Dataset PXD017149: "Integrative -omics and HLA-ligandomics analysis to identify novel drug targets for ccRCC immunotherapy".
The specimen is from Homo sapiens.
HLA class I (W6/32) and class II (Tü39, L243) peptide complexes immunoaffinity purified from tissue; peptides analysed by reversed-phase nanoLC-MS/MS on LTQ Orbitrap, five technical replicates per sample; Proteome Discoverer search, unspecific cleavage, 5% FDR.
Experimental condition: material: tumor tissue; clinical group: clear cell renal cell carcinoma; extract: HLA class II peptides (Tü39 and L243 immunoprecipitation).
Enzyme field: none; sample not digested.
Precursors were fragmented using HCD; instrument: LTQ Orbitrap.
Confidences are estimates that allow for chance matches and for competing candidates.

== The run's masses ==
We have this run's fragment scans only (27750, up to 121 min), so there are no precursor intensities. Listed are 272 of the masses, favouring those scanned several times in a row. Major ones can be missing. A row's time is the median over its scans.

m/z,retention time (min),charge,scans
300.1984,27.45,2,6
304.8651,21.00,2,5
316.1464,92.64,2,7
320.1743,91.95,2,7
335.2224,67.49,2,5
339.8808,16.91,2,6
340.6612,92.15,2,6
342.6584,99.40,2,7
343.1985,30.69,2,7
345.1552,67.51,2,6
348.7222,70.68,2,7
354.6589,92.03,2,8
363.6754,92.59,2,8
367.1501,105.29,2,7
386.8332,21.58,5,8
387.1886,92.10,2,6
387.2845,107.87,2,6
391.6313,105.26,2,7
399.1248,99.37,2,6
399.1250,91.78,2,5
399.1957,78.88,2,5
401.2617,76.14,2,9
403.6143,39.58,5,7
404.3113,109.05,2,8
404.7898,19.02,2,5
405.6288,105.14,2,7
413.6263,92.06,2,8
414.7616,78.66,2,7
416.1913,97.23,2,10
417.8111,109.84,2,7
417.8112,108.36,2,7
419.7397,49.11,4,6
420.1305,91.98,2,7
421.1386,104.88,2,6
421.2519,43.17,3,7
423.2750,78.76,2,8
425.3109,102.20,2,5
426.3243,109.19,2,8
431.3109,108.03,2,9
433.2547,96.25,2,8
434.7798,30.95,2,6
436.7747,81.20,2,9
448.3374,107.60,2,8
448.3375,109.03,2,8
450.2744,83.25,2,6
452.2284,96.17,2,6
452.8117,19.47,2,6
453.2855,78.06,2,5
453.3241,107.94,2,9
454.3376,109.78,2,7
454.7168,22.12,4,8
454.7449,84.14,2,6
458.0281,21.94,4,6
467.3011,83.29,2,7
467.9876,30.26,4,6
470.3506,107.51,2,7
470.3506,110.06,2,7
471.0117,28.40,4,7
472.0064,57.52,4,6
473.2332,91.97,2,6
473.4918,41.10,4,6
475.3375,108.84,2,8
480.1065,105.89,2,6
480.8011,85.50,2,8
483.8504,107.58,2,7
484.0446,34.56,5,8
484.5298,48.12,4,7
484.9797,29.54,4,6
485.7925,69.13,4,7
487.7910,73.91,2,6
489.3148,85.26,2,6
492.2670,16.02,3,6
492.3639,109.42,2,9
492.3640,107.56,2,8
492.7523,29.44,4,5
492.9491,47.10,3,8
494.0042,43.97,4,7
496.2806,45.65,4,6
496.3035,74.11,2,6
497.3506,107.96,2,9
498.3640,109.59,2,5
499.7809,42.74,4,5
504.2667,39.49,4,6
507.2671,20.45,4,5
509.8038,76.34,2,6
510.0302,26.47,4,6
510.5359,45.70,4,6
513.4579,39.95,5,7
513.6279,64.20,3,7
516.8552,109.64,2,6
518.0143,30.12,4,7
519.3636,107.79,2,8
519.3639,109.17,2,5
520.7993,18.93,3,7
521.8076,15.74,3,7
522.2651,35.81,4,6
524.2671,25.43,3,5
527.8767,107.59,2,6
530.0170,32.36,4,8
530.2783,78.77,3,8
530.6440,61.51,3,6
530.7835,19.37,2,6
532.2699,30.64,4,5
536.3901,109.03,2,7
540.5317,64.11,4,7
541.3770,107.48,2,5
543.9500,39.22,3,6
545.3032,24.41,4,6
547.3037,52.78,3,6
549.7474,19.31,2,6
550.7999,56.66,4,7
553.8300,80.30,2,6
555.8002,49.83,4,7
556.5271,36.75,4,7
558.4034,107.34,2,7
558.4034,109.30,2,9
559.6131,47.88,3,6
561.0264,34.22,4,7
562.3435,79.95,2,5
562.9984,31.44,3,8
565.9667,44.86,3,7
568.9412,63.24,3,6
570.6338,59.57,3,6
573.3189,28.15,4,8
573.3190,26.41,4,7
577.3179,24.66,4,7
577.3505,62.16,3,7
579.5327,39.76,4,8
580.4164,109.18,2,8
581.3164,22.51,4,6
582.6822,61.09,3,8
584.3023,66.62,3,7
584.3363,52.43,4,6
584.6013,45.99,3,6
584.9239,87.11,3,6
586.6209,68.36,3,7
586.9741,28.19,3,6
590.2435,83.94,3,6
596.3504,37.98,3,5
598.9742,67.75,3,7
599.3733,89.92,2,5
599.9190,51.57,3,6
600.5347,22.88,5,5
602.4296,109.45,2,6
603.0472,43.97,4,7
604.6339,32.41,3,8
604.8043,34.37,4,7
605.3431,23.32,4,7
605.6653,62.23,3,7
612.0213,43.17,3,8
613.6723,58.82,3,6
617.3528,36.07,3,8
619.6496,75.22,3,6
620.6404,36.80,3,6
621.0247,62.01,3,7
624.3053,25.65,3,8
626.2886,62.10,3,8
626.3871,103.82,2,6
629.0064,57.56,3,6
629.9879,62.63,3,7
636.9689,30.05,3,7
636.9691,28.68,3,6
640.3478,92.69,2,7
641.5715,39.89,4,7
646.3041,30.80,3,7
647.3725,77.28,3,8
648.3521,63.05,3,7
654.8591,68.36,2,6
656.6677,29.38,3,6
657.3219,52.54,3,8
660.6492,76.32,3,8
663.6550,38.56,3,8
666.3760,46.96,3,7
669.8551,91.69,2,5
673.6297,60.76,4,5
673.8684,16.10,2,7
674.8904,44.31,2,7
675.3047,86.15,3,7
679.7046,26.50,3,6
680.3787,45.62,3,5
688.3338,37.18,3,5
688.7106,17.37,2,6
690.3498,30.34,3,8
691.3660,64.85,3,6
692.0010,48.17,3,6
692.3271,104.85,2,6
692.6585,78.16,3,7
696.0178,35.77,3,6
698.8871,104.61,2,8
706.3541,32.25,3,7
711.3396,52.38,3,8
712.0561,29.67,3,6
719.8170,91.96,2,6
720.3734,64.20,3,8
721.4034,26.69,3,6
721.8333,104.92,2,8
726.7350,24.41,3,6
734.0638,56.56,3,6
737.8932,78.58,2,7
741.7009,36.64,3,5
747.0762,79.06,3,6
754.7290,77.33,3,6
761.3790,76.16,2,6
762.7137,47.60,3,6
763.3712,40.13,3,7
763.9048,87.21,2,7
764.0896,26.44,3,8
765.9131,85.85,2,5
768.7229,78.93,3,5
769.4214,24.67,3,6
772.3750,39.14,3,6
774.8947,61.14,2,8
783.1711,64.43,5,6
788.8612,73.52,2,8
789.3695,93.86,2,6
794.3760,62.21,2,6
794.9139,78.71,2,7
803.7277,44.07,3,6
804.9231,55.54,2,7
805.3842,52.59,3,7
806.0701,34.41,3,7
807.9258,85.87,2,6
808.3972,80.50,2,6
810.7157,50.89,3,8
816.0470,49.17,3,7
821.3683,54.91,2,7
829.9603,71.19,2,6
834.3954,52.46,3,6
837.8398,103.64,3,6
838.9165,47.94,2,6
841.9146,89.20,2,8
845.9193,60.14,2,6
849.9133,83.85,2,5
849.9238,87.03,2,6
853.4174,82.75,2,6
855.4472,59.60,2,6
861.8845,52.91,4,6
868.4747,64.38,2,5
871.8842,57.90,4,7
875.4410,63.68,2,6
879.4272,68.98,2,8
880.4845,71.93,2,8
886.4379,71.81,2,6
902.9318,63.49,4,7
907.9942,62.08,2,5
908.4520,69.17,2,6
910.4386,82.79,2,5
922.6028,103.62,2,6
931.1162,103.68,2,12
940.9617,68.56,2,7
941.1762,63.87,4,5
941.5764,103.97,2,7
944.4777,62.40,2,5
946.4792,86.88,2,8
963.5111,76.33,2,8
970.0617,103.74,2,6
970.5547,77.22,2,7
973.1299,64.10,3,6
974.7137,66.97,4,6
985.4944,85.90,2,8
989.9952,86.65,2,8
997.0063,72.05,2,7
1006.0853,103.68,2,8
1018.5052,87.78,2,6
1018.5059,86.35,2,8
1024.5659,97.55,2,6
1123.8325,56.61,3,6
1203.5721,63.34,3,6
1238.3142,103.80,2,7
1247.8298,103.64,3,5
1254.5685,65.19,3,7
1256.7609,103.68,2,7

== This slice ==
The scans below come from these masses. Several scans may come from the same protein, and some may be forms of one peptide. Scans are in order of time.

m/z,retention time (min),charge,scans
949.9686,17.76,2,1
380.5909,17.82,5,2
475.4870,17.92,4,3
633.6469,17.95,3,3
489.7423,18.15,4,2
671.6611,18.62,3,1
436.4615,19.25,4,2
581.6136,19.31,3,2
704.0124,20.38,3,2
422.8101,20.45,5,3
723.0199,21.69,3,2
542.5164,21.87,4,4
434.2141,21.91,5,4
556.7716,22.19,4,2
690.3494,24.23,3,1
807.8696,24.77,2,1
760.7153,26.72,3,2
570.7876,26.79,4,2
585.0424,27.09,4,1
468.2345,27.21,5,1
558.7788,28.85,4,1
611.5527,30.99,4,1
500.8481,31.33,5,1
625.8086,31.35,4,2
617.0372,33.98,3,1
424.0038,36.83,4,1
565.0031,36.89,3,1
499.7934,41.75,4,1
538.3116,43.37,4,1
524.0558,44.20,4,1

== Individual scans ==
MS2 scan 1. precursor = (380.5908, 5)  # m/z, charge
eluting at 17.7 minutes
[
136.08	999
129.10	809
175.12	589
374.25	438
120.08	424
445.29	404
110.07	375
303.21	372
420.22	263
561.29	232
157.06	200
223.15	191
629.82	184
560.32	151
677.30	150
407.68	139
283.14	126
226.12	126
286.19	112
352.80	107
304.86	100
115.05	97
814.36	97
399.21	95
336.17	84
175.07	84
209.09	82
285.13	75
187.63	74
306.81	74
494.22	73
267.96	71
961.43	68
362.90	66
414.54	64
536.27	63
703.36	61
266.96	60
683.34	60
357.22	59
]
Candidate: SDKYFHARGNYDAAKR (prob. 0.99)
Peak annotations: y1 at 175.12; y2 at 303.21; y3 at 374.25; y3²⁺ at 187.63; y4 at 445.29; y4²⁺ at 223.15; y5 at 560.32; y10²⁺ at 561.29; y11²⁺ at 629.82; y11³⁺ at 420.22; y12²⁺ at 703.36; b4 at 494.22; y2-NH3 at 286.19; y3-NH3 at 357.22; a2 at 175.07; internal-FH at 285.13; internal-ARGN at 399.21; H immonium at 110.07; F immonium at 120.08; Y immonium at 136.08

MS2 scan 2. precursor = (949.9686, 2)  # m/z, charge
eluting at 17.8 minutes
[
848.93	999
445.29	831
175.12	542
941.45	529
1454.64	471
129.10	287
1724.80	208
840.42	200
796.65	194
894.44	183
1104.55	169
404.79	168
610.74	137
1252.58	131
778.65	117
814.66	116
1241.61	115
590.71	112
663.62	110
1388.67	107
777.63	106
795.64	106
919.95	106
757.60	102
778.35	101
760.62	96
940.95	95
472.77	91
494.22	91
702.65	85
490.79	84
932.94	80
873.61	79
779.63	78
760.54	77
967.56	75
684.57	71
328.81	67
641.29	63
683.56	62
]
Same neutral mass as scan 1, at another charge and at about the same time. Recurring here: that scan's b4, y1 and y4.
Candidate: SDKYFHARGNYDAAKR (prob. 0.90)
Peak annotations: y1 at 175.12; y4 at 445.29; y8 at 894.44; y14²⁺ at 848.93; b4 at 494.22; b5 at 641.29; b6 at 778.35; b12 at 1454.64; b15 at 1724.80; y10-NH3 at 1104.55; y11-NH3 at 1241.61; y12-NH3 at 1388.67; y14-NH3²⁺ at 840.42; precursor-H2O²⁺ at 940.95; precursor-NH3²⁺ at 941.45

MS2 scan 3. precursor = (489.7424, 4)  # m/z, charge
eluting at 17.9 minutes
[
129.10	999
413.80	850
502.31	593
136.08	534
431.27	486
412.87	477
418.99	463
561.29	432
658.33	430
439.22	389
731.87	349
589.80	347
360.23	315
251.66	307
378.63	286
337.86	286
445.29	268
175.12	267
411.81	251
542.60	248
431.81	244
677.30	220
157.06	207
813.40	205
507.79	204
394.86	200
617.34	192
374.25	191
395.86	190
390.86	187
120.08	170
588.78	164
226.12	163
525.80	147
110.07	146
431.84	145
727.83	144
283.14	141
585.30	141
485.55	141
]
Relative to scan 1, this peptide measures about 57.02 Da heavier. Moved by the same mass, divided by the ion's charge: scan 1's y2 to 360.23 (y3 here), y3 to 431.27 (y4 here), y4 to 502.31 (y5 here), y4²⁺ to 251.66 (y5²⁺ here), y5 to 617.34 (y6 here).
Candidate: SDKYFHARGNYDAAKRG (prob. 0.99)
Peak annotations: y3 at 360.23; y4 at 431.27; y5 at 502.31; y5²⁺ at 251.66; y6 at 617.34; y11²⁺ at 589.80; y12²⁺ at 658.33; y12³⁺ at 439.22; y13²⁺ at 731.87; y14²⁺ at 813.40; y14³⁺ at 542.60; y15³⁺ at 585.30; b10²⁺ at 588.78; b12²⁺ at 727.83; b12³⁺ at 485.55; H immonium at 110.07; F immonium at 120.08; Y immonium at 136.08

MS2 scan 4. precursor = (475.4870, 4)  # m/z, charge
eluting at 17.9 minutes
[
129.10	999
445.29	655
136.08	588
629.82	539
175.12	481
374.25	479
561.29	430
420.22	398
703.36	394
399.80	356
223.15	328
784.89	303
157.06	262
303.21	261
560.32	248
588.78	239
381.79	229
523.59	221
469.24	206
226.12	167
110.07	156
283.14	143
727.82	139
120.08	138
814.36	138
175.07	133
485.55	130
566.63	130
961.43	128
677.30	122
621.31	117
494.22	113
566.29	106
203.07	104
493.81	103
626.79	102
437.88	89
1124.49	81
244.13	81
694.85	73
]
Same neutral mass as scan 1, at another charge and at about the same time. The peaks in common include that scan's y3, y4, y4²⁺, y5, y10²⁺, y11²⁺, y11³⁺ and y12²⁺.
Candidate: SDKYFHARGNYDAAKR (prob. 0.99)
Peak annotations: y1 at 175.12; y2 at 303.21; y3 at 374.25; y4 at 445.29; y4²⁺ at 223.15; y5 at 560.32; y10²⁺ at 561.29; y11²⁺ at 629.82; y11³⁺ at 420.22; y12²⁺ at 703.36; y12³⁺ at 469.24; y13²⁺ at 784.89; y13³⁺ at 523.59; y14³⁺ at 566.29; b2 at 203.07; b4 at 494.22; b10²⁺ at 588.78; b12²⁺ at 727.82; b12³⁺ at 485.55; y11-NH3²⁺ at 621.31; y12-NH3²⁺ at 694.85; a2 at 175.07; internal-DK at 244.13; H immonium at 110.07; F immonium at 120.08; Y immonium at 136.08; y14³⁺ isotope at 566.63

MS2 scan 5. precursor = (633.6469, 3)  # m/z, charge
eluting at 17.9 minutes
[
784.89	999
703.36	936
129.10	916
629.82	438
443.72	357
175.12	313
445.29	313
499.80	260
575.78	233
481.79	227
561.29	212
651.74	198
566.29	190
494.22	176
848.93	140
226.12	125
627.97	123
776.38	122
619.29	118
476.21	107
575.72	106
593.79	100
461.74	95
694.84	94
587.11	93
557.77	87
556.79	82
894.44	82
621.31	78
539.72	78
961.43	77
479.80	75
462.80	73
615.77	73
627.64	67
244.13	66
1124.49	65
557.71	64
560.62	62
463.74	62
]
Same neutral mass as scan 4, in a different charge state and at about the same time. Shared peaks include that scan's b4, y1, y4, y10²⁺, y11²⁺, y12²⁺, y13²⁺ and y14³⁺.
Candidate: SDKYFHARGNYDAAKR (prob. 0.99)
Peak annotations: y1 at 175.12; y4 at 445.29; y8 at 894.44; y10²⁺ at 561.29; y11²⁺ at 629.82; y12²⁺ at 703.36; y13²⁺ at 784.89; y14²⁺ at 848.93; y14³⁺ at 566.29; b4 at 494.22; y11-NH3²⁺ at 621.31; y12-NH3²⁺ at 694.84; y13-NH3²⁺ at 776.38; b4-H2O at 476.21; precursor-H2O³⁺ at 627.64; precursor-NH3³⁺ at 627.97; internal-DK at 244.13

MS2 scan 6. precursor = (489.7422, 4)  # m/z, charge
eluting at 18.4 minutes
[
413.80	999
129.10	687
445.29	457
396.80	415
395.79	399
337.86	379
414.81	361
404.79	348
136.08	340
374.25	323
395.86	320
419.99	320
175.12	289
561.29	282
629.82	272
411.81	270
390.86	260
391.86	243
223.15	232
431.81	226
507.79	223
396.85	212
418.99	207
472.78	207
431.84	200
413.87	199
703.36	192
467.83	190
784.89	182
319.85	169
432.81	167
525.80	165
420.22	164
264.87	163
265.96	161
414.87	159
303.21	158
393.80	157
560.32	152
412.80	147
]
Compared with scan 4, the neutral mass is about 57.02 Da heavier. Recurring here: that scan's y4, y4²⁺, y5, y10²⁺, y11²⁺, y11³⁺, y12²⁺ and y13²⁺.
Candidate: GSDKYFHARGNYDAAKR (prob. 0.99)
Peak annotations: y1 at 175.12; y2 at 303.21; y3 at 374.25; y4 at 445.29; y4²⁺ at 223.15; y5 at 560.32; y10²⁺ at 561.29; y11²⁺ at 629.82; y11³⁺ at 420.22; y12²⁺ at 703.36; y13²⁺ at 784.89; Y immonium at 136.08

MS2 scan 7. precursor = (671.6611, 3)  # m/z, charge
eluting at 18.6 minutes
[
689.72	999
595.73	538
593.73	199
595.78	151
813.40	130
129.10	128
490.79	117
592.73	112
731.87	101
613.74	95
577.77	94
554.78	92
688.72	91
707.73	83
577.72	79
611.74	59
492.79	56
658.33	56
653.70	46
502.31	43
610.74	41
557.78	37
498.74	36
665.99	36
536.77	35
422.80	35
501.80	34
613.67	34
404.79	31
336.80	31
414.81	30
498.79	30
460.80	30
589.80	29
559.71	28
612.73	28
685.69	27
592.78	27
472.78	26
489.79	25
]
Against scan 3, the neutral mass is about 57.02 Da heavier. Recurring here: that scan's y5, y11²⁺, y12²⁺, y13²⁺ and y14²⁺.
Candidate: GSDKYFHARGNYDAAKRG (prob. 0.90)
Peak annotations: y5 at 502.31; y11²⁺ at 589.80; y12²⁺ at 658.33; y13²⁺ at 731.87; y14²⁺ at 813.40; precursor-NH3³⁺ at 665.99

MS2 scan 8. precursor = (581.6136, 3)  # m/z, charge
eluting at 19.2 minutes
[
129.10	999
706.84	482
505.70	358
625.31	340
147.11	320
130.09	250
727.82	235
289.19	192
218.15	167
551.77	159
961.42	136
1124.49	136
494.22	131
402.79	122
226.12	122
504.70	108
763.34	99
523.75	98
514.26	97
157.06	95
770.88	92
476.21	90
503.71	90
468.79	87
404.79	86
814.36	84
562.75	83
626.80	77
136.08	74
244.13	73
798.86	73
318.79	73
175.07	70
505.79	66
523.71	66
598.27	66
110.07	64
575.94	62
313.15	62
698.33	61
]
Against scan 1, the neutral mass is about 156.10 Da lighter. Recurring here: that scan's b4. Moved by the same mass, divided by the ion's charge: that scan's y2 to 147.11 (y1 here), y3 to 218.15 (y2 here), y4 to 289.19 (y3 here), y11²⁺ to 551.77 (y10²⁺ here), y12²⁺ to 625.31 (y11²⁺ here).
Candidate: SDKYFHARGNYDAAK (prob. 0.99)
Peak annotations: y1 at 147.11; y2 at 218.15; y3 at 289.19; y10²⁺ at 551.77; y11²⁺ at 625.31; y12²⁺ at 706.84; y13²⁺ at 770.88; y13³⁺ at 514.26; b4 at 494.22; b12²⁺ at 727.82; b13²⁺ at 763.34; b14²⁺ at 798.86; y1-H2O at 129.10; y1-NH3 at 130.09; y12-NH3²⁺ at 698.33; b3-H2O at 313.15; b4-H2O at 476.21; a2 at 175.07; precursor-NH3³⁺ at 575.94; internal-DK at 244.13; H immonium at 110.07; Y immonium at 136.08

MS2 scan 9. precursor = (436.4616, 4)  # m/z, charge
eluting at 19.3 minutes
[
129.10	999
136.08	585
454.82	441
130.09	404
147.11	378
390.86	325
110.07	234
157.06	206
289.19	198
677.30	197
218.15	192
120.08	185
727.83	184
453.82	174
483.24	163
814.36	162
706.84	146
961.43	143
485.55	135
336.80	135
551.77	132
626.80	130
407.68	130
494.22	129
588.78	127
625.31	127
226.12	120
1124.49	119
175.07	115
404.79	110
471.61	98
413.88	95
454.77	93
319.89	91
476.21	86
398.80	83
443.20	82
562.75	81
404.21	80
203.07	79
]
Same neutral mass as scan 8, in a different charge state and at about the same time. The peaks in common include that scan's b4, b12²⁺, y1, y2, y3, y10²⁺, y11²⁺ and y12²⁺.
Candidate: SDKYFHARGNYDAAK (prob. 0.99)
Peak annotations: y1 at 147.11; y2 at 218.15; y3 at 289.19; y4 at 404.21; y9²⁺ at 483.24; y10²⁺ at 551.77; y11²⁺ at 625.31; y12²⁺ at 706.84; b2 at 203.07; b4 at 494.22; b10²⁺ at 588.78; b12²⁺ at 727.83; b12³⁺ at 485.55; y1-H2O at 129.10; y1-NH3 at 130.09; b4-H2O at 476.21; a2 at 175.07; H immonium at 110.07; F immonium at 120.08; Y immonium at 136.08

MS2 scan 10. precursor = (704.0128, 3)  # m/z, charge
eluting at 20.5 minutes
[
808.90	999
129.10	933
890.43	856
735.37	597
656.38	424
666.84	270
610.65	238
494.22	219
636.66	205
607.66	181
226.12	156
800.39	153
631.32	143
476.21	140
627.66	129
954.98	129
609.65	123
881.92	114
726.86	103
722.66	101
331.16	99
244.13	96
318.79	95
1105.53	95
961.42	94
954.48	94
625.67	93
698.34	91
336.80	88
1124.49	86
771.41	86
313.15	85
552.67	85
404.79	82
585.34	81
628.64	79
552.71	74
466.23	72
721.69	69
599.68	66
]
Compared with scan 3, this peptide measures about 154.08 Da heavier. Moved by the same mass, divided by the ion's charge: that scan's y4 to 585.34 (y6 here), y5 to 656.38 (y7 here), y6 to 771.41 (y8 here), y11²⁺ to 666.84 (y13²⁺ here), y12²⁺ to 735.37 (y14²⁺ here).
Candidate: SDKYFHARGNYDAAKRGPG (prob. 0.99)
Peak annotations: y6 at 585.34; y7 at 656.38; y8 at 771.41; y11 at 1105.53; y12²⁺ at 631.32; y13²⁺ at 666.84; y14²⁺ at 735.37; y15²⁺ at 808.90; y16²⁺ at 890.43; y17²⁺ at 954.48; y17³⁺ at 636.66; b3 at 331.16; b4 at 494.22; y14-NH3²⁺ at 726.86; y15-NH3²⁺ at 800.39; y16-NH3²⁺ at 881.92; b3-H2O at 313.15; b4-H2O at 476.21; a4 at 466.23; precursor-NH3³⁺ at 698.34; internal-DK at 244.13; y17²⁺ isotope at 954.98

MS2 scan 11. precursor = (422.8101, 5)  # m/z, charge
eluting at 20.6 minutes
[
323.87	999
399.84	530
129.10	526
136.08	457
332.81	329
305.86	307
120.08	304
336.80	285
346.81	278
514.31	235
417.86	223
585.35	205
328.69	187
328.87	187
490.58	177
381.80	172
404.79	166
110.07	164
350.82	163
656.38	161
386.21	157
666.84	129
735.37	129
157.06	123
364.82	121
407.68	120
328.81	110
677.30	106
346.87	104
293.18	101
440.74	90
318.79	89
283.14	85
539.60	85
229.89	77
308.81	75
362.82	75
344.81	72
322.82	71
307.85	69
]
Same neutral mass as scan 10, at another charge and at about the same time. Shared peaks include scan 10's y6, y7, y13²⁺ and y14²⁺.
Candidate: SDKYFHARGNYDAAKRGPG (prob. 0.90)
Peak annotations: y4 at 386.21; y5 at 514.31; y6 at 585.35; y6²⁺ at 293.18; y7 at 656.38; y7²⁺ at 328.69; y13²⁺ at 666.84; y14²⁺ at 735.37; y14³⁺ at 490.58; y15³⁺ at 539.60; H immonium at 110.07; F immonium at 120.08; Y immonium at 136.08

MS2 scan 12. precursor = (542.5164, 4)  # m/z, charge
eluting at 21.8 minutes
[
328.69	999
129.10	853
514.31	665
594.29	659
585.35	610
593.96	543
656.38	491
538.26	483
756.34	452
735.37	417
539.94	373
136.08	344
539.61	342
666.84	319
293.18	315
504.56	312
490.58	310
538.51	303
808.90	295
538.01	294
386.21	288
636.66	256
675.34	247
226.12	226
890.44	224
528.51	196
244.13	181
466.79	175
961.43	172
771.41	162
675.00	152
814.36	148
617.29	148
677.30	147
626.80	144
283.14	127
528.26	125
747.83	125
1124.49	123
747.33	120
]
Compared with scan 10, the neutral mass is about 57.02 Da heavier. Recurring here: scan 10's y6, y7, y8, y13²⁺, y14²⁺, y15²⁺, y16²⁺ and y17³⁺.
Candidate: GSDKYFHARGNYDAAKRGPG (prob. 0.99)
Peak annotations: y4 at 386.21; y5 at 514.31; y6 at 585.35; y6²⁺ at 293.18; y7 at 656.38; y7²⁺ at 328.69; y8 at 771.41; y13²⁺ at 666.84; y14²⁺ at 735.37; y14³⁺ at 490.58; y15²⁺ at 808.90; y15³⁺ at 539.61; y16²⁺ at 890.44; y16³⁺ at 593.96; y17³⁺ at 636.66; y18³⁺ at 675.00; y19⁴⁺ at 528.26; b11²⁺ at 617.29; b13²⁺ at 756.34; b13³⁺ at 504.56; b13-H2O²⁺ at 747.33; b13-NH3²⁺ at 747.83; precursor-H2O⁴⁺ at 538.01; precursor-NH3⁴⁺ at 538.26; internal-DK at 244.13; Y immonium at 136.08; y19⁴⁺ isotope at 528.51; precursor-NH3⁴⁺ isotope at 538.51; y15³⁺ isotope at 539.94; y16³⁺ isotope at 594.29; y18³⁺ isotope at 675.34

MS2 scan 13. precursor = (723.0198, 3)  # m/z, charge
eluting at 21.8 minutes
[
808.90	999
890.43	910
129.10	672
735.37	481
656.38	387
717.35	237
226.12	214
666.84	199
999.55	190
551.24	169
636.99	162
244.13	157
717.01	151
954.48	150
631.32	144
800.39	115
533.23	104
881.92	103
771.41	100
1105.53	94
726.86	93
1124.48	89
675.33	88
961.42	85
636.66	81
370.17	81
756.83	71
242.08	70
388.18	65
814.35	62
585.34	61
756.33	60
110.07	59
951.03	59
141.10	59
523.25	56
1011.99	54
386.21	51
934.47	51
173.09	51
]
The same neutral mass as scan 12, in a different charge state and at about the same time. The peaks in common include scan 12's y6, y7, y8, y13²⁺, y14²⁺, y15²⁺, y16²⁺ and y17³⁺.
Candidate: GSDKYFHARGNYDAAKRGPG (prob. 0.99)
Peak annotations: y2 at 173.09; y4 at 386.21; y6 at 585.34; y7 at 656.38; y8 at 771.41; y9 at 934.47; y11 at 1105.53; y12²⁺ at 631.32; y13²⁺ at 666.84; y14²⁺ at 735.37; y15²⁺ at 808.90; y16²⁺ at 890.43; y17²⁺ at 954.48; y17³⁺ at 636.66; y18²⁺ at 1011.99; b4 at 388.18; b5 at 551.24; b13²⁺ at 756.33; y14-NH3²⁺ at 726.86; y15-NH3²⁺ at 800.39; y16-NH3²⁺ at 881.92; b3-H2O at 242.08; b4-H2O at 370.17; b5-H2O at 533.23; b9-NH3²⁺ at 523.25; precursor-H2O³⁺ at 717.01; precursor-NH3³⁺ at 717.35; internal-DK at 244.13; H immonium at 110.07; y17³⁺ isotope at 636.99; b13²⁺ isotope at 756.83

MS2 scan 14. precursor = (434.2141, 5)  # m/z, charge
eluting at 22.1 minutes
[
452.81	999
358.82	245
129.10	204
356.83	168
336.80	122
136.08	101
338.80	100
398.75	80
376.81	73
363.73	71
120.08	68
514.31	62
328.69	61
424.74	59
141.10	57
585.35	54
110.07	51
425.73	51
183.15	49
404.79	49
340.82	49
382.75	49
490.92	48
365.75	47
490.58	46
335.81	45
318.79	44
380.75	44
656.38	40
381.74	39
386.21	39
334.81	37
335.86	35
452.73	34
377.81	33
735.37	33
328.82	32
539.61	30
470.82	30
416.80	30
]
Same neutral mass as scan 12, in a different charge state and at about the same time. Shared peaks include scan 12's y4, y5, y6, y7, y7²⁺, y14²⁺, y14³⁺ and y15³⁺.
Candidate: GSDKYFHARGNYDAAKRGPG (prob. 0.90)
Peak annotations: y4 at 386.21; y5 at 514.31; y6 at 585.35; y7 at 656.38; y7²⁺ at 328.69; y14²⁺ at 735.37; y14³⁺ at 490.58; y15³⁺ at 539.61; H immonium at 110.07; F immonium at 120.08; Y immonium at 136.08; y14³⁺ isotope at 490.92

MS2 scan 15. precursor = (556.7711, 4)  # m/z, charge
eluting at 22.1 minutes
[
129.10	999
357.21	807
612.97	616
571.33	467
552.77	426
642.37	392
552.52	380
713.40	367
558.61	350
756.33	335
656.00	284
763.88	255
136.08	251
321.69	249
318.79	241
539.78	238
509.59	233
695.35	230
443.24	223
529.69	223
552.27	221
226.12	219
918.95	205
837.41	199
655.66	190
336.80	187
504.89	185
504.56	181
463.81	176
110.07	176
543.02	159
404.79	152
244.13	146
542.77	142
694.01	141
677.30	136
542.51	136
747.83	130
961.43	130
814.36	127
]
Against scan 13, this peptide measures about 57.02 Da heavier. Shared peaks include that scan's b13²⁺. Shifted by that mass, divided by the ion's charge: scan 13's y4 to 443.24 (y5 here), y6 to 642.37 (y7 here), y7 to 713.40 (y8 here), y13²⁺ to 695.35 (y14²⁺ here), y14²⁺ to 763.88 (y15²⁺ here).
Candidate: GSDKYFHARGNYDAAKRGPGG (prob. 0.99)
Peak annotations: y5 at 443.24; y6 at 571.33; y7 at 642.37; y7²⁺ at 321.69; y8 at 713.40; y8²⁺ at 357.21; y14²⁺ at 695.35; y15²⁺ at 763.88; y15³⁺ at 509.59; y16²⁺ at 837.41; y16³⁺ at 558.61; y17²⁺ at 918.95; y17³⁺ at 612.97; y18³⁺ at 655.66; y19³⁺ at 694.01; y20⁴⁺ at 542.51; b13²⁺ at 756.33; b13³⁺ at 504.56; precursor-H2O⁴⁺ at 552.27; precursor-NH3⁴⁺ at 552.52; internal-DK at 244.13; H immonium at 110.07; Y immonium at 136.08; b13³⁺ isotope at 504.89; y20⁴⁺ isotope at 542.77; y20⁴⁺ 2nd isotope at 543.02; precursor-NH3⁴⁺ isotope at 552.77; y18³⁺ isotope at 656.00

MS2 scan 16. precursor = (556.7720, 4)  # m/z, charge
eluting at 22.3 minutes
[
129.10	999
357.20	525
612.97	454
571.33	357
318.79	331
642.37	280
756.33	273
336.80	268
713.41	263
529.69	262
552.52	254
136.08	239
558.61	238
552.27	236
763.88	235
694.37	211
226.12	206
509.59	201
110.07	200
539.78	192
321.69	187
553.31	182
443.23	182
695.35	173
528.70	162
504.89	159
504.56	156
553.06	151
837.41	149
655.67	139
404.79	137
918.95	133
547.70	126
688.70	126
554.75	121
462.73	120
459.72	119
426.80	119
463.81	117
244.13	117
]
The same precursor as scan 15 and at about the same time. Recurring here: that scan's y14²⁺, y15²⁺, y15³⁺, y16²⁺, y16³⁺, y17²⁺, y17³⁺ and y18³⁺.
Candidate: GSDKYFHARGNYDAAKRGPGG (prob. 0.90)
Peak annotations: y5 at 443.23; y6 at 571.33; y7 at 642.37; y7²⁺ at 321.69; y8 at 713.41; y8²⁺ at 357.20; y14²⁺ at 695.35; y15²⁺ at 763.88; y15³⁺ at 509.59; y16²⁺ at 837.41; y16³⁺ at 558.61; y17²⁺ at 918.95; y17³⁺ at 612.97; y18³⁺ at 655.67; b13²⁺ at 756.33; b13³⁺ at 504.56; precursor-H2O⁴⁺ at 552.27; precursor-NH3⁴⁺ at 552.52; internal-DK at 244.13; H immonium at 110.07; Y immonium at 136.08; b13³⁺ isotope at 504.89

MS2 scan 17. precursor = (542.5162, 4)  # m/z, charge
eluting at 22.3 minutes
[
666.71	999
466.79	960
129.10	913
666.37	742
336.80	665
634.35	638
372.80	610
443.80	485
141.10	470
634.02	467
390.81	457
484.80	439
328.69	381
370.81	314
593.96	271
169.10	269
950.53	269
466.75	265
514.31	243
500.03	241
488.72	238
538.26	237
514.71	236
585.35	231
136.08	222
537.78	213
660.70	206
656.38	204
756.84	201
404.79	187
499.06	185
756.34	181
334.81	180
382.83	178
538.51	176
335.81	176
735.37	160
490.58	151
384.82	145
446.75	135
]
Same precursor as scan 12. The peaks in common include scan 12's b13²⁺, y5, y6, y7, y7²⁺, y14²⁺, y14³⁺ and y16³⁺.
Candidate: GSDKYFHARGNYDAAKRGPG (prob. 0.90)
Peak annotations: y5 at 514.31; y6 at 585.35; y7 at 656.38; y7²⁺ at 328.69; y14²⁺ at 735.37; y14³⁺ at 490.58; y16³⁺ at 593.96; b13²⁺ at 756.34; precursor-NH3⁴⁺ at 538.26; Y immonium at 136.08; precursor-NH3⁴⁺ isotope at 538.51; b13²⁺ isotope at 756.84

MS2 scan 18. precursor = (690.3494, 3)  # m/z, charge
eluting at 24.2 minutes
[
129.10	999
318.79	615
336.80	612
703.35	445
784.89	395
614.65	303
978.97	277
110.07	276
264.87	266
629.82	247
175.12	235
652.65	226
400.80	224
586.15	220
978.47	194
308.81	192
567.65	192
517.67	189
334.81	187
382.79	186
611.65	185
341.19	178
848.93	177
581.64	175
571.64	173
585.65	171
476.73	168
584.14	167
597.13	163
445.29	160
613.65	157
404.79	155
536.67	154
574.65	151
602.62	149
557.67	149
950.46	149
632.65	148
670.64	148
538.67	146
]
Relative to scan 6, the neutral mass is about 113.09 Da heavier. Recurring here: that scan's y1, y4, y11²⁺, y12²⁺ and y13²⁺.
Candidate: IGSDKYFHARGNYDAAKR (prob. 0.90)
Peak annotations: y1 at 175.12; y4 at 445.29; y11²⁺ at 629.82; y12²⁺ at 703.35; y13²⁺ at 784.89; y14²⁺ at 848.93; y17²⁺ at 978.47; y17³⁺ at 652.65; H immonium at 110.07; y17²⁺ isotope at 978.97

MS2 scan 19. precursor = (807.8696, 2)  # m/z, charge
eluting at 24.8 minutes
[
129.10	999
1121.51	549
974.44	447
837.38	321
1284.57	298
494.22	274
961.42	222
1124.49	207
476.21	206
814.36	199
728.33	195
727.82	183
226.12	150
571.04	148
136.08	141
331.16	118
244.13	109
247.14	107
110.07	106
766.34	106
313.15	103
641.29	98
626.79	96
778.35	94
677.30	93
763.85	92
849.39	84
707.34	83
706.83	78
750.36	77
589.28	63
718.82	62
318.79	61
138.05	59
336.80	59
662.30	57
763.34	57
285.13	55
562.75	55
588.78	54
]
Against scan 9, this peptide measures about 128.09 Da lighter. Shared peaks include scan 9's b4, b10²⁺ and b12²⁺.
Candidate: SDKYFHARGNYDAA (prob. 0.99)
Peak annotations: y7 at 766.34; y8 at 837.38; y9 at 974.44; y10 at 1121.51; y11 at 1284.57; y12²⁺ at 706.83; b3 at 331.16; b4 at 494.22; b5 at 641.29; b6 at 778.35; b7 at 849.39; b10²⁺ at 588.78; b12²⁺ at 727.82; b13²⁺ at 763.34; b3-H2O at 313.15; b4-H2O at 476.21; b12-H2O²⁺ at 718.82; a6 at 750.36; internal-DK at 244.13; internal-FH at 285.13; H immonium at 110.07; Y immonium at 136.08; b10²⁺ isotope at 589.28; y12²⁺ isotope at 707.34; b12²⁺ isotope at 728.33; b13²⁺ isotope at 763.85

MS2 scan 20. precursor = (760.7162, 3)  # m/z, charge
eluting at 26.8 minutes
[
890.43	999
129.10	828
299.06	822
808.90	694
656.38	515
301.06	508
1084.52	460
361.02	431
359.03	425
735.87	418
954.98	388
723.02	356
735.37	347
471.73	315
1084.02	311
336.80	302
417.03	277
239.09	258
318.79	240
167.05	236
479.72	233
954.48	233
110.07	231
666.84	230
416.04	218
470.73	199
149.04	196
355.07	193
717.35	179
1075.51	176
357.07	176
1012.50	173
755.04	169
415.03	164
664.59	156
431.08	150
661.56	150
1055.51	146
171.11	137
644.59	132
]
Against scan 13, this peptide measures about 113.09 Da heavier. Shared peaks include scan 13's y7, y13²⁺, y14²⁺, y15²⁺, y16²⁺ and y17²⁺.
Candidate: IGSDKYFHARGNYDAAKRGPG (prob. 0.90)
Peak annotations: y7 at 656.38; y13²⁺ at 666.84; y14²⁺ at 735.37; y15²⁺ at 808.90; y16²⁺ at 890.43; y17²⁺ at 954.48; y19²⁺ at 1055.51; y20²⁺ at 1084.02; y20³⁺ at 723.02; b2 at 171.11; y20-NH3²⁺ at 1075.51; precursor-NH3³⁺ at 755.04; H immonium at 110.07; y14²⁺ isotope at 735.87; y17²⁺ isotope at 954.98; y20²⁺ isotope at 1084.52

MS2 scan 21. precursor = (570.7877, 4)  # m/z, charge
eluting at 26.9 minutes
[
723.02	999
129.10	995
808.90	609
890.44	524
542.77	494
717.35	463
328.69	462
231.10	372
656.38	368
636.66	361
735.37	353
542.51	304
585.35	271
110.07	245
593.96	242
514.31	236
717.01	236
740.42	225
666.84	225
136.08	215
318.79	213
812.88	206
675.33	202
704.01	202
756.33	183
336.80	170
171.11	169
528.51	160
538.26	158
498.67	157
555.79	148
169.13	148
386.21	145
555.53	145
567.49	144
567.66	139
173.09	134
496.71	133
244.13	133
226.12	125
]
The same neutral mass as scan 20, at another charge and at about the same time. Shared peaks include scan 20's b2, y7, y13²⁺, y14²⁺, y15²⁺, y16²⁺ and y20³⁺.
Candidate: IGSDKYFHARGNYDAAKRGPG (prob. 0.99)
Peak annotations: y2 at 173.09; y4 at 386.21; y5 at 514.31; y6 at 585.35; y7 at 656.38; y7²⁺ at 328.69; y13²⁺ at 666.84; y14²⁺ at 735.37; y15²⁺ at 808.90; y16²⁺ at 890.44; y16³⁺ at 593.96; y17³⁺ at 636.66; y19³⁺ at 704.01; y20³⁺ at 723.02; y20⁴⁺ at 542.51; b2 at 171.11; b14²⁺ at 812.88; internal-DK at 244.13; H immonium at 110.07; Y immonium at 136.08; y20⁴⁺ isotope at 542.77

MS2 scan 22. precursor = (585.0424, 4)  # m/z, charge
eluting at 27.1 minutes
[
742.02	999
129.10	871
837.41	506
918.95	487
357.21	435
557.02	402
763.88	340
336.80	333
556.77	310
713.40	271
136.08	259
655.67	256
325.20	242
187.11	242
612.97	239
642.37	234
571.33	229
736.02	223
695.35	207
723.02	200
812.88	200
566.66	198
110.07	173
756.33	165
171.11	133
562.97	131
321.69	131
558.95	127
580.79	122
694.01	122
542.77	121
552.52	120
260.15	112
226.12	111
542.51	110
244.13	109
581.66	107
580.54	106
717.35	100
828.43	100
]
Against scan 20, this peptide measures about 57.01 Da heavier. Recurring here: that scan's b2. Shifted by that mass, divided by the ion's charge: scan 20's y7 to 713.40 (y8 here), y13²⁺ to 695.35 (y14²⁺ here), y14²⁺ to 763.88 (y15²⁺ here), y15²⁺ to 837.41 (y16²⁺ here), y16²⁺ to 918.95 (y17²⁺ here).
Candidate: IGSDKYFHARGNYDAAKRGPGG (prob. 0.99)
Peak annotations: y6 at 571.33; y7 at 642.37; y7²⁺ at 321.69; y8 at 713.40; y8²⁺ at 357.21; y9 at 828.43; y14²⁺ at 695.35; y15²⁺ at 763.88; y16²⁺ at 837.41; y17²⁺ at 918.95; y17³⁺ at 612.97; y18³⁺ at 655.67; y19³⁺ at 694.01; y20³⁺ at 723.02; y20⁴⁺ at 542.51; y21³⁺ at 742.02; y21⁴⁺ at 556.77; b2 at 171.11; b14²⁺ at 812.88; precursor-H2O⁴⁺ at 580.54; internal-DK at 244.13; H immonium at 110.07; Y immonium at 136.08; y20⁴⁺ isotope at 542.77; y21⁴⁺ isotope at 557.02

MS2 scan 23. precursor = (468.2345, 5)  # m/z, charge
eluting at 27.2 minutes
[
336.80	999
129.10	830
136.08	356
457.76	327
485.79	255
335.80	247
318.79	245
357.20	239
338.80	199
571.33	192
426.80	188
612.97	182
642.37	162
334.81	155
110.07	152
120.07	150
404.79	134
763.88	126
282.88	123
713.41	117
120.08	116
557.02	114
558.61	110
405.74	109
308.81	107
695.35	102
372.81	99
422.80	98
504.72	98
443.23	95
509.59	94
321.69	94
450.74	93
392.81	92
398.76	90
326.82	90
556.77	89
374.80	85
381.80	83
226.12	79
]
The same neutral mass as scan 22, at another charge and at about the same time. Recurring here: scan 22's y6, y7, y7²⁺, y8, y8²⁺, y14²⁺, y15²⁺ and y17³⁺.
Candidate: IGSDKYFHARGNYDAAKRGPGG (prob. 0.90)
Peak annotations: y5 at 443.23; y6 at 571.33; y7 at 642.37; y7²⁺ at 321.69; y8 at 713.41; y8²⁺ at 357.20; y14²⁺ at 695.35; y15²⁺ at 763.88; y15³⁺ at 509.59; y16³⁺ at 558.61; y17³⁺ at 612.97; H immonium at 110.07; F immonium at 120.08; Y immonium at 136.08

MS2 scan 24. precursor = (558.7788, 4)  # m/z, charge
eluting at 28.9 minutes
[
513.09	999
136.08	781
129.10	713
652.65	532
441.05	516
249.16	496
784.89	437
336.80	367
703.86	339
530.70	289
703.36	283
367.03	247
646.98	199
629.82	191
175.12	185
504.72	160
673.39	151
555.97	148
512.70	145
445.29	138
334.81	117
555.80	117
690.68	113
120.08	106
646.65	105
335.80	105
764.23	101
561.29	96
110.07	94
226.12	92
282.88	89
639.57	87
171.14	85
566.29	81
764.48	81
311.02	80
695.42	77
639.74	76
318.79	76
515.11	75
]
Against scan 18, the neutral mass is about 163.06 Da heavier. The peaks in common include scan 18's y1, y4, y11²⁺, y12²⁺, y13²⁺ and y17³⁺.
Candidate: YIGSDKYFHARGNYDAAKR (prob. 0.90)
Peak annotations: y1 at 175.12; y4 at 445.29; y10²⁺ at 561.29; y11²⁺ at 629.82; y12²⁺ at 703.36; y13²⁺ at 784.89; y14³⁺ at 566.29; y17³⁺ at 652.65; a2 at 249.16; H immonium at 110.07; F immonium at 120.08; Y immonium at 136.08; y12²⁺ isotope at 703.86

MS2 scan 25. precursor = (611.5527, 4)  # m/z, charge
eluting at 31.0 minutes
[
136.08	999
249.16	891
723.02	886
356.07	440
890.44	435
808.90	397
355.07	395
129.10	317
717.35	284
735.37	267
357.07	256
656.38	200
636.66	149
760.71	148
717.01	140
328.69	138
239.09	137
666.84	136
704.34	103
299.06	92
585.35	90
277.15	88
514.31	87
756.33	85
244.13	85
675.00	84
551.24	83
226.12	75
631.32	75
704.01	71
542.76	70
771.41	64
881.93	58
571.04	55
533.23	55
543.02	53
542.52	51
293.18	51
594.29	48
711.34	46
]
Compared with scan 20, this peptide measures about 163.05 Da heavier. Shared peaks include scan 20's y7, y13²⁺, y14²⁺, y15²⁺, y16²⁺ and y20³⁺.
Candidate: YIGSDKYFHARGNYDAAKRGPG (prob. 0.99)
Peak annotations: y5 at 514.31; y6 at 585.35; y6²⁺ at 293.18; y7 at 656.38; y7²⁺ at 328.69; y8 at 771.41; y12²⁺ at 631.32; y13²⁺ at 666.84; y14²⁺ at 735.37; y15²⁺ at 808.90; y16²⁺ at 890.44; y17³⁺ at 636.66; y18³⁺ at 675.00; y19³⁺ at 704.01; y20³⁺ at 723.02; y20⁴⁺ at 542.52; y21³⁺ at 760.71; b2 at 277.15; y16-NH3²⁺ at 881.93; a2 at 249.16; internal-DK at 244.13; Y immonium at 136.08; y20⁴⁺ isotope at 542.76; y20⁴⁺ 2nd isotope at 543.02; y19³⁺ isotope at 704.34

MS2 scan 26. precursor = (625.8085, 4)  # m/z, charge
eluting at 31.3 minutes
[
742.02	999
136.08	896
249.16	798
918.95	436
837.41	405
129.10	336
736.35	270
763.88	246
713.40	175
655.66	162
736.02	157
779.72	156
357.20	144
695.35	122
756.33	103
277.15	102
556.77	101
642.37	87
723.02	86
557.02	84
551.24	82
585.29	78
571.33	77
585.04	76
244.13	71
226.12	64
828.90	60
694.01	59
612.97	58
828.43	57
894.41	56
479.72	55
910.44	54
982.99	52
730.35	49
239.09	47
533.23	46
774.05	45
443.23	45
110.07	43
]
Compared with scan 25, this peptide measures about 57.02 Da heavier. The peaks in common include scan 25's b2. Shifted by that mass, divided by the ion's charge: scan 25's y5 to 571.33 (y6 here), y6 to 642.37 (y7 here), y7 to 713.40 (y8 here), y7²⁺ to 357.20 (y8²⁺ here), y8 to 828.43 (y9 here).
Candidate: YIGSDKYFHARGNYDAAKRGPGG (prob. 0.99)
Peak annotations: y5 at 443.23; y6 at 571.33; y7 at 642.37; y8 at 713.40; y8²⁺ at 357.20; y9 at 828.43; y14²⁺ at 695.35; y15²⁺ at 763.88; y16²⁺ at 837.41; y17²⁺ at 918.95; y17³⁺ at 612.97; y18²⁺ at 982.99; y18³⁺ at 655.66; y19³⁺ at 694.01; y20³⁺ at 723.02; y21³⁺ at 742.02; y21⁴⁺ at 556.77; y22³⁺ at 779.72; y22⁴⁺ at 585.04; b2 at 277.15; b15²⁺ at 894.41; y16-NH3²⁺ at 828.90; y17-NH3²⁺ at 910.44; a2 at 249.16; internal-DK at 244.13; H immonium at 110.07; Y immonium at 136.08; y21⁴⁺ isotope at 557.02; y22⁴⁺ isotope at 585.29

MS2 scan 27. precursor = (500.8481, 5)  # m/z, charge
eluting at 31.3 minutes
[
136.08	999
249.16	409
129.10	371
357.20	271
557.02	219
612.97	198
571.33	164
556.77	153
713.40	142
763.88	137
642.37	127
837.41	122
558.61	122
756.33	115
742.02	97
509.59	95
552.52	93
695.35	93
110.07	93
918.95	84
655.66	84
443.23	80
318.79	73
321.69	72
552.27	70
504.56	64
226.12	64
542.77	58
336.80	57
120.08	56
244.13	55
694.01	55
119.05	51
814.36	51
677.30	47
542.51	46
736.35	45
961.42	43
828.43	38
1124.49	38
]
Same neutral mass as scan 26, at another charge and at about the same time. Shared peaks include scan 26's y14²⁺, y15²⁺, y16²⁺, y17²⁺, y17³⁺, y18³⁺, y19³⁺ and y21³⁺.
Candidate: YIGSDKYFHARGNYDAAKRGPGG (prob. 0.99)
Peak annotations: y5 at 443.23; y6 at 571.33; y7 at 642.37; y7²⁺ at 321.69; y8 at 713.40; y8²⁺ at 357.20; y9 at 828.43; y14²⁺ at 695.35; y15²⁺ at 763.88; y15³⁺ at 509.59; y16²⁺ at 837.41; y16³⁺ at 558.61; y17²⁺ at 918.95; y17³⁺ at 612.97; y18³⁺ at 655.66; y19³⁺ at 694.01; y21³⁺ at 742.02; a2 at 249.16; internal-DK at 244.13; H immonium at 110.07; F immonium at 120.08; Y immonium at 136.08

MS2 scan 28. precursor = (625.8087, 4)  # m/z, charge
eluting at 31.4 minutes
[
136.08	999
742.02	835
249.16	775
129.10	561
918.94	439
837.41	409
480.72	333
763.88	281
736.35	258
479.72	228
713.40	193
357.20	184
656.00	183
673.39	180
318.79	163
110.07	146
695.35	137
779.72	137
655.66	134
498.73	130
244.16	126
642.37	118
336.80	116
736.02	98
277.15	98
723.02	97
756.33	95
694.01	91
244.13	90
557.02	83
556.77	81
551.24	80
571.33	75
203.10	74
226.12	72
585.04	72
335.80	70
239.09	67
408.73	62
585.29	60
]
Same precursor as scan 26 and at about the same time. The peaks in common include scan 26's y17²⁺, y18³⁺, y19³⁺, y20³⁺, y21³⁺, y21⁴⁺, y22³⁺ and y22⁴⁺.
Candidate: YIGSDKYFHARGNYDAAKRGPGG (prob. 0.99)
Peak annotations: y6 at 571.33; y7 at 642.37; y8 at 713.40; y8²⁺ at 357.20; y14²⁺ at 695.35; y15²⁺ at 763.88; y16²⁺ at 837.41; y17²⁺ at 918.94; y18³⁺ at 655.66; y19³⁺ at 694.01; y20³⁺ at 723.02; y21³⁺ at 742.02; y21⁴⁺ at 556.77; y22³⁺ at 779.72; y22⁴⁺ at 585.04; b2 at 277.15; a2 at 249.16; internal-DK at 244.13; H immonium at 110.07; Y immonium at 136.08; y21⁴⁺ isotope at 557.02; y22⁴⁺ isotope at 585.29; y18³⁺ isotope at 656.00

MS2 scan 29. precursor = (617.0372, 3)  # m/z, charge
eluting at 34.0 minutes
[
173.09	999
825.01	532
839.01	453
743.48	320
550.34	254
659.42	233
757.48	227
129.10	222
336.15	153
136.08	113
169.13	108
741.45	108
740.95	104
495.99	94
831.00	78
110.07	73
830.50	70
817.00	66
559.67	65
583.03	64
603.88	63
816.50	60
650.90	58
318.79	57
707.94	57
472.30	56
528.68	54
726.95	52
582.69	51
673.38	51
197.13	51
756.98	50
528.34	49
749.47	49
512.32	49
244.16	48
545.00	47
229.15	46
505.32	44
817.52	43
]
Candidate: RFKAIKARFAKPVYPG (prob. 0.90)
Peak annotations: y2 at 173.09; y3 at 336.15; b11²⁺ at 659.42; b12²⁺ at 707.94; b13²⁺ at 757.48; b14²⁺ at 839.01; b11-NH3²⁺ at 650.90; b14-NH3²⁺ at 830.50; internal-PV-CO at 169.13; internal-PV at 197.13; Y immonium at 136.08; b14-NH3²⁺ isotope at 831.00

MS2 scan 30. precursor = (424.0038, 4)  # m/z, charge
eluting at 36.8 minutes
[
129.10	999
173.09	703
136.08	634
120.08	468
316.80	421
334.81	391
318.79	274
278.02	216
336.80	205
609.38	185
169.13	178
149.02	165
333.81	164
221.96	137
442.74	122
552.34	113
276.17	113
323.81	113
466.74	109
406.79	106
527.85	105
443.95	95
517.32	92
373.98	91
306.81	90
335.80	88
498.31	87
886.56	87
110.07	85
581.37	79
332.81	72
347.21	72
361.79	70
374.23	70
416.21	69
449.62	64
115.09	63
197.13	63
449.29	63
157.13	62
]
Candidate: FKAIKARFAKPVYPG (prob. 0.90)
Peak annotations: y2 at 173.09; b2 at 276.17; b3 at 347.21; b9²⁺ at 517.32; b10²⁺ at 581.37; F immonium at 120.08; Y immonium at 136.08

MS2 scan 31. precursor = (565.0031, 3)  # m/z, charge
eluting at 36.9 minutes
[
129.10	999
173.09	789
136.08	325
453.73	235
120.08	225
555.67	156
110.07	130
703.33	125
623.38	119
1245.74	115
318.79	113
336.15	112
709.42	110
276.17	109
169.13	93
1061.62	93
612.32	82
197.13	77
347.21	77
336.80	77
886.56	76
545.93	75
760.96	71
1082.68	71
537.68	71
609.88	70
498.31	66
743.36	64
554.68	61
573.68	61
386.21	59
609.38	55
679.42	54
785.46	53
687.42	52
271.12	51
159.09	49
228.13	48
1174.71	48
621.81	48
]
The same neutral mass as scan 30, in a different charge state and at about the same time. Shared peaks include scan 30's b2, b3 and y2.
Candidate: FKAIKARFAKPVYPG (prob. 0.90)
Peak annotations: y2 at 173.09; y3 at 336.15; y13²⁺ at 709.42; b2 at 276.17; b3 at 347.21; b12²⁺ at 679.42; b13²⁺ at 760.96; F immonium at 120.08; Y immonium at 136.08

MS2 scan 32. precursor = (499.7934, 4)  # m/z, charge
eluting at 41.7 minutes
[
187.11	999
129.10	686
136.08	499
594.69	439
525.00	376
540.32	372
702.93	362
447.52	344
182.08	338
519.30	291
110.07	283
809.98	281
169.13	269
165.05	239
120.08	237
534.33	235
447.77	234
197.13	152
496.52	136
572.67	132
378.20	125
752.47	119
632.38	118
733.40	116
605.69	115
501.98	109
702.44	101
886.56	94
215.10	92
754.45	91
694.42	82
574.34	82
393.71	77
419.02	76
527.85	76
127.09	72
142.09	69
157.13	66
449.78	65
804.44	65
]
Candidate: DVSRFKAIKARFAKPVY (prob. 0.90)
Peak annotations: y1 at 182.08; y3 at 378.20; y9²⁺ at 540.32; y11²⁺ at 632.38; y15³⁺ at 594.69; b2 at 215.10; b6 at 733.40; b7 at 804.44; b14²⁺ at 809.98; b15³⁺ at 572.67; b16³⁺ at 605.69; b7-H2O²⁺ at 393.71; a2 at 187.11; internal-PV-CO at 169.13; internal-PV at 197.13; internal-SRFK at 519.30; F immonium at 120.08; Y immonium at 136.08

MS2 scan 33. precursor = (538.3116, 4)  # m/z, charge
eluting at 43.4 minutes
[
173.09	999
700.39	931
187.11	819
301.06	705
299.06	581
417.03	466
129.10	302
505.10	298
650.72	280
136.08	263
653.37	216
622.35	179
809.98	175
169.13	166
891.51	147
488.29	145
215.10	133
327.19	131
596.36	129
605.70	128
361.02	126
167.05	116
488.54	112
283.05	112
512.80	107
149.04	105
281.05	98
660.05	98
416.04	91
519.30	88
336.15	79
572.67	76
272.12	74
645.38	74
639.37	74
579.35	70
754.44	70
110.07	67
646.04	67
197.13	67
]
Against scan 32, this peptide measures about 154.07 Da heavier. Shared peaks include that scan's b2, b14²⁺, b15³⁺ and b16³⁺. Moved by the same mass, divided by the ion's charge: that scan's y1 to 336.15 (y3 here), y15³⁺ to 646.04 (y17³⁺ here).
Candidate: DVSRFKAIKARFAKPVYPG (prob. 0.90)
Peak annotations: y2 at 173.09; y3 at 336.15; y17³⁺ at 646.04; b2 at 215.10; b14²⁺ at 809.98; b15³⁺ at 572.67; b16³⁺ at 605.70; b17³⁺ at 660.05; a2 at 187.11; internal-SRFK at 519.30; Y immonium at 136.08

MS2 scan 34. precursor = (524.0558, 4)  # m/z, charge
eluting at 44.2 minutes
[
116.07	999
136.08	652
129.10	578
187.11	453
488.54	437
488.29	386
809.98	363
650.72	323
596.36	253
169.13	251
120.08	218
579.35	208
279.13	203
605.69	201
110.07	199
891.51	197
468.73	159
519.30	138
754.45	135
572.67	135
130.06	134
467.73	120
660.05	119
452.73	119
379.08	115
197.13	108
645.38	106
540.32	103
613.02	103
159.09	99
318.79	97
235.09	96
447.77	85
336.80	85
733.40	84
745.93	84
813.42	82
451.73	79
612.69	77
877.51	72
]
Compared with scan 33, this peptide measures about 57.02 Da lighter. Recurring here: that scan's b14²⁺, b15³⁺, b16³⁺ and b17³⁺. Shifted by that mass: scan 33's y2 to 116.07 (y1 here), y3 to 279.13 (y2 here).
Candidate: DVSRFKAIKARFAKPVYP (prob. 0.90)
Peak annotations: y1 at 116.07; y2 at 279.13; y11²⁺ at 645.38; b6 at 733.40; b13²⁺ at 745.93; b14²⁺ at 809.98; b14³⁺ at 540.32; b15³⁺ at 572.67; b16³⁺ at 605.69; b17³⁺ at 660.05; a2 at 187.11; internal-PV-CO at 169.13; internal-PV at 197.13; internal-SRFK at 519.30; F immonium at 120.08; Y immonium at 136.08

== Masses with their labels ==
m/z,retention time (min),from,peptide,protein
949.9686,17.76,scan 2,SDKYFHARGNYDAAKR,SAA1 (or a close relative)
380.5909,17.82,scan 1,SDKYFHARGNYDAAKR,SAA1 (or a close relative)
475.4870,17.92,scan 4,SDKYFHARGNYDAAKR,SAA1 (or a close relative)
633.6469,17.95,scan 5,SDKYFHARGNYDAAKR,SAA1 (or a close relative)
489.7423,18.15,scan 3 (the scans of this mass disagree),SDKYFHARGNYDAAKRG,SAA1 (or a close relative)
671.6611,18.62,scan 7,GSDKYFHARGNYDAAKRG,SAA1 (or a close relative)
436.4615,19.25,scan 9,SDKYFHARGNYDAAK,SAA1 (or a close relative)
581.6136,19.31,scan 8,SDKYFHARGNYDAAK,SAA1 (or a close relative)
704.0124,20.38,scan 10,SDKYFHARGNYDAAKRGPG,SAA1 (or a close relative)
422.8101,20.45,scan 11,SDKYFHARGNYDAAKRGPG,SAA1 (or a close relative)
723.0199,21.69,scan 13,GSDKYFHARGNYDAAKRGPG,SAA1 (or a close relative)
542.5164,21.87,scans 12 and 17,GSDKYFHARGNYDAAKRGPG,SAA1 (or a close relative)
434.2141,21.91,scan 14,GSDKYFHARGNYDAAKRGPG,SAA1 (or a close relative)
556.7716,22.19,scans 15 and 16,GSDKYFHARGNYDAAKRGPGG,SAA1 (or a close relative)
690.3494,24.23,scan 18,IGSDKYFHARGNYDAAKR,SAA1 (or a close relative)
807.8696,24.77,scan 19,SDKYFHARGNYDAA,SAA1 (or a close relative)
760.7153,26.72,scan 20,IGSDKYFHARGNYDAAKRGPG,SAA1 (or a close relative)
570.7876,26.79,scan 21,IGSDKYFHARGNYDAAKRGPG,SAA1 (or a close relative)
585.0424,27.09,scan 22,IGSDKYFHARGNYDAAKRGPGG,SAA1 (or a close relative)
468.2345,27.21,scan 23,IGSDKYFHARGNYDAAKRGPGG,SAA1 (or a close relative)
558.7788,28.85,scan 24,YIGSDKYFHARGNYDAAKR,SAA1 (or a close relative)
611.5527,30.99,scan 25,YIGSDKYFHARGNYDAAKRGPG,SAA1 (or a close relative)
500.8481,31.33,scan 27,YIGSDKYFHARGNYDAAKRGPGG,SAA1 (or a close relative)
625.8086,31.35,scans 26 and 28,YIGSDKYFHARGNYDAAKRGPGG,SAA1 (or a close relative)
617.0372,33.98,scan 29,RFKAIKARFAKPVYPG,HSD17B4
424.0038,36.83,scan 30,FKAIKARFAKPVYPG,HSD17B4
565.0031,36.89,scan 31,FKAIKARFAKPVYPG,HSD17B4
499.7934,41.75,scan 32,DVSRFKAIKARFAKPVY,HSD17B4
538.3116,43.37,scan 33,DVSRFKAIKARFAKPVYPG,HSD17B4
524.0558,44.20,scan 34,DVSRFKAIKARFAKPVYP,HSD17B4

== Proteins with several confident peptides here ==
- Scans 1, 2, 3, 4, 5, 6, 7, 8, 9, 10, 11, 12, 13, 14, 15, 16, 17, 18, 19, 20, 21, 22, 23, 24, 25, 26, 27 and 28: 15 peptides of Serum amyloid A-1 protein (SAA1, P0DJI8). These scans cover residues 47-69 of its 122 residues. Each could also come from a close relative.
- Scans 29, 30, 31, 32, 33 and 34: 5 peptides of Peroxisomal multifunctional enzyme type 2 (HSD17B4, P51659). These scans cover residues 552-570 of its 736 residues.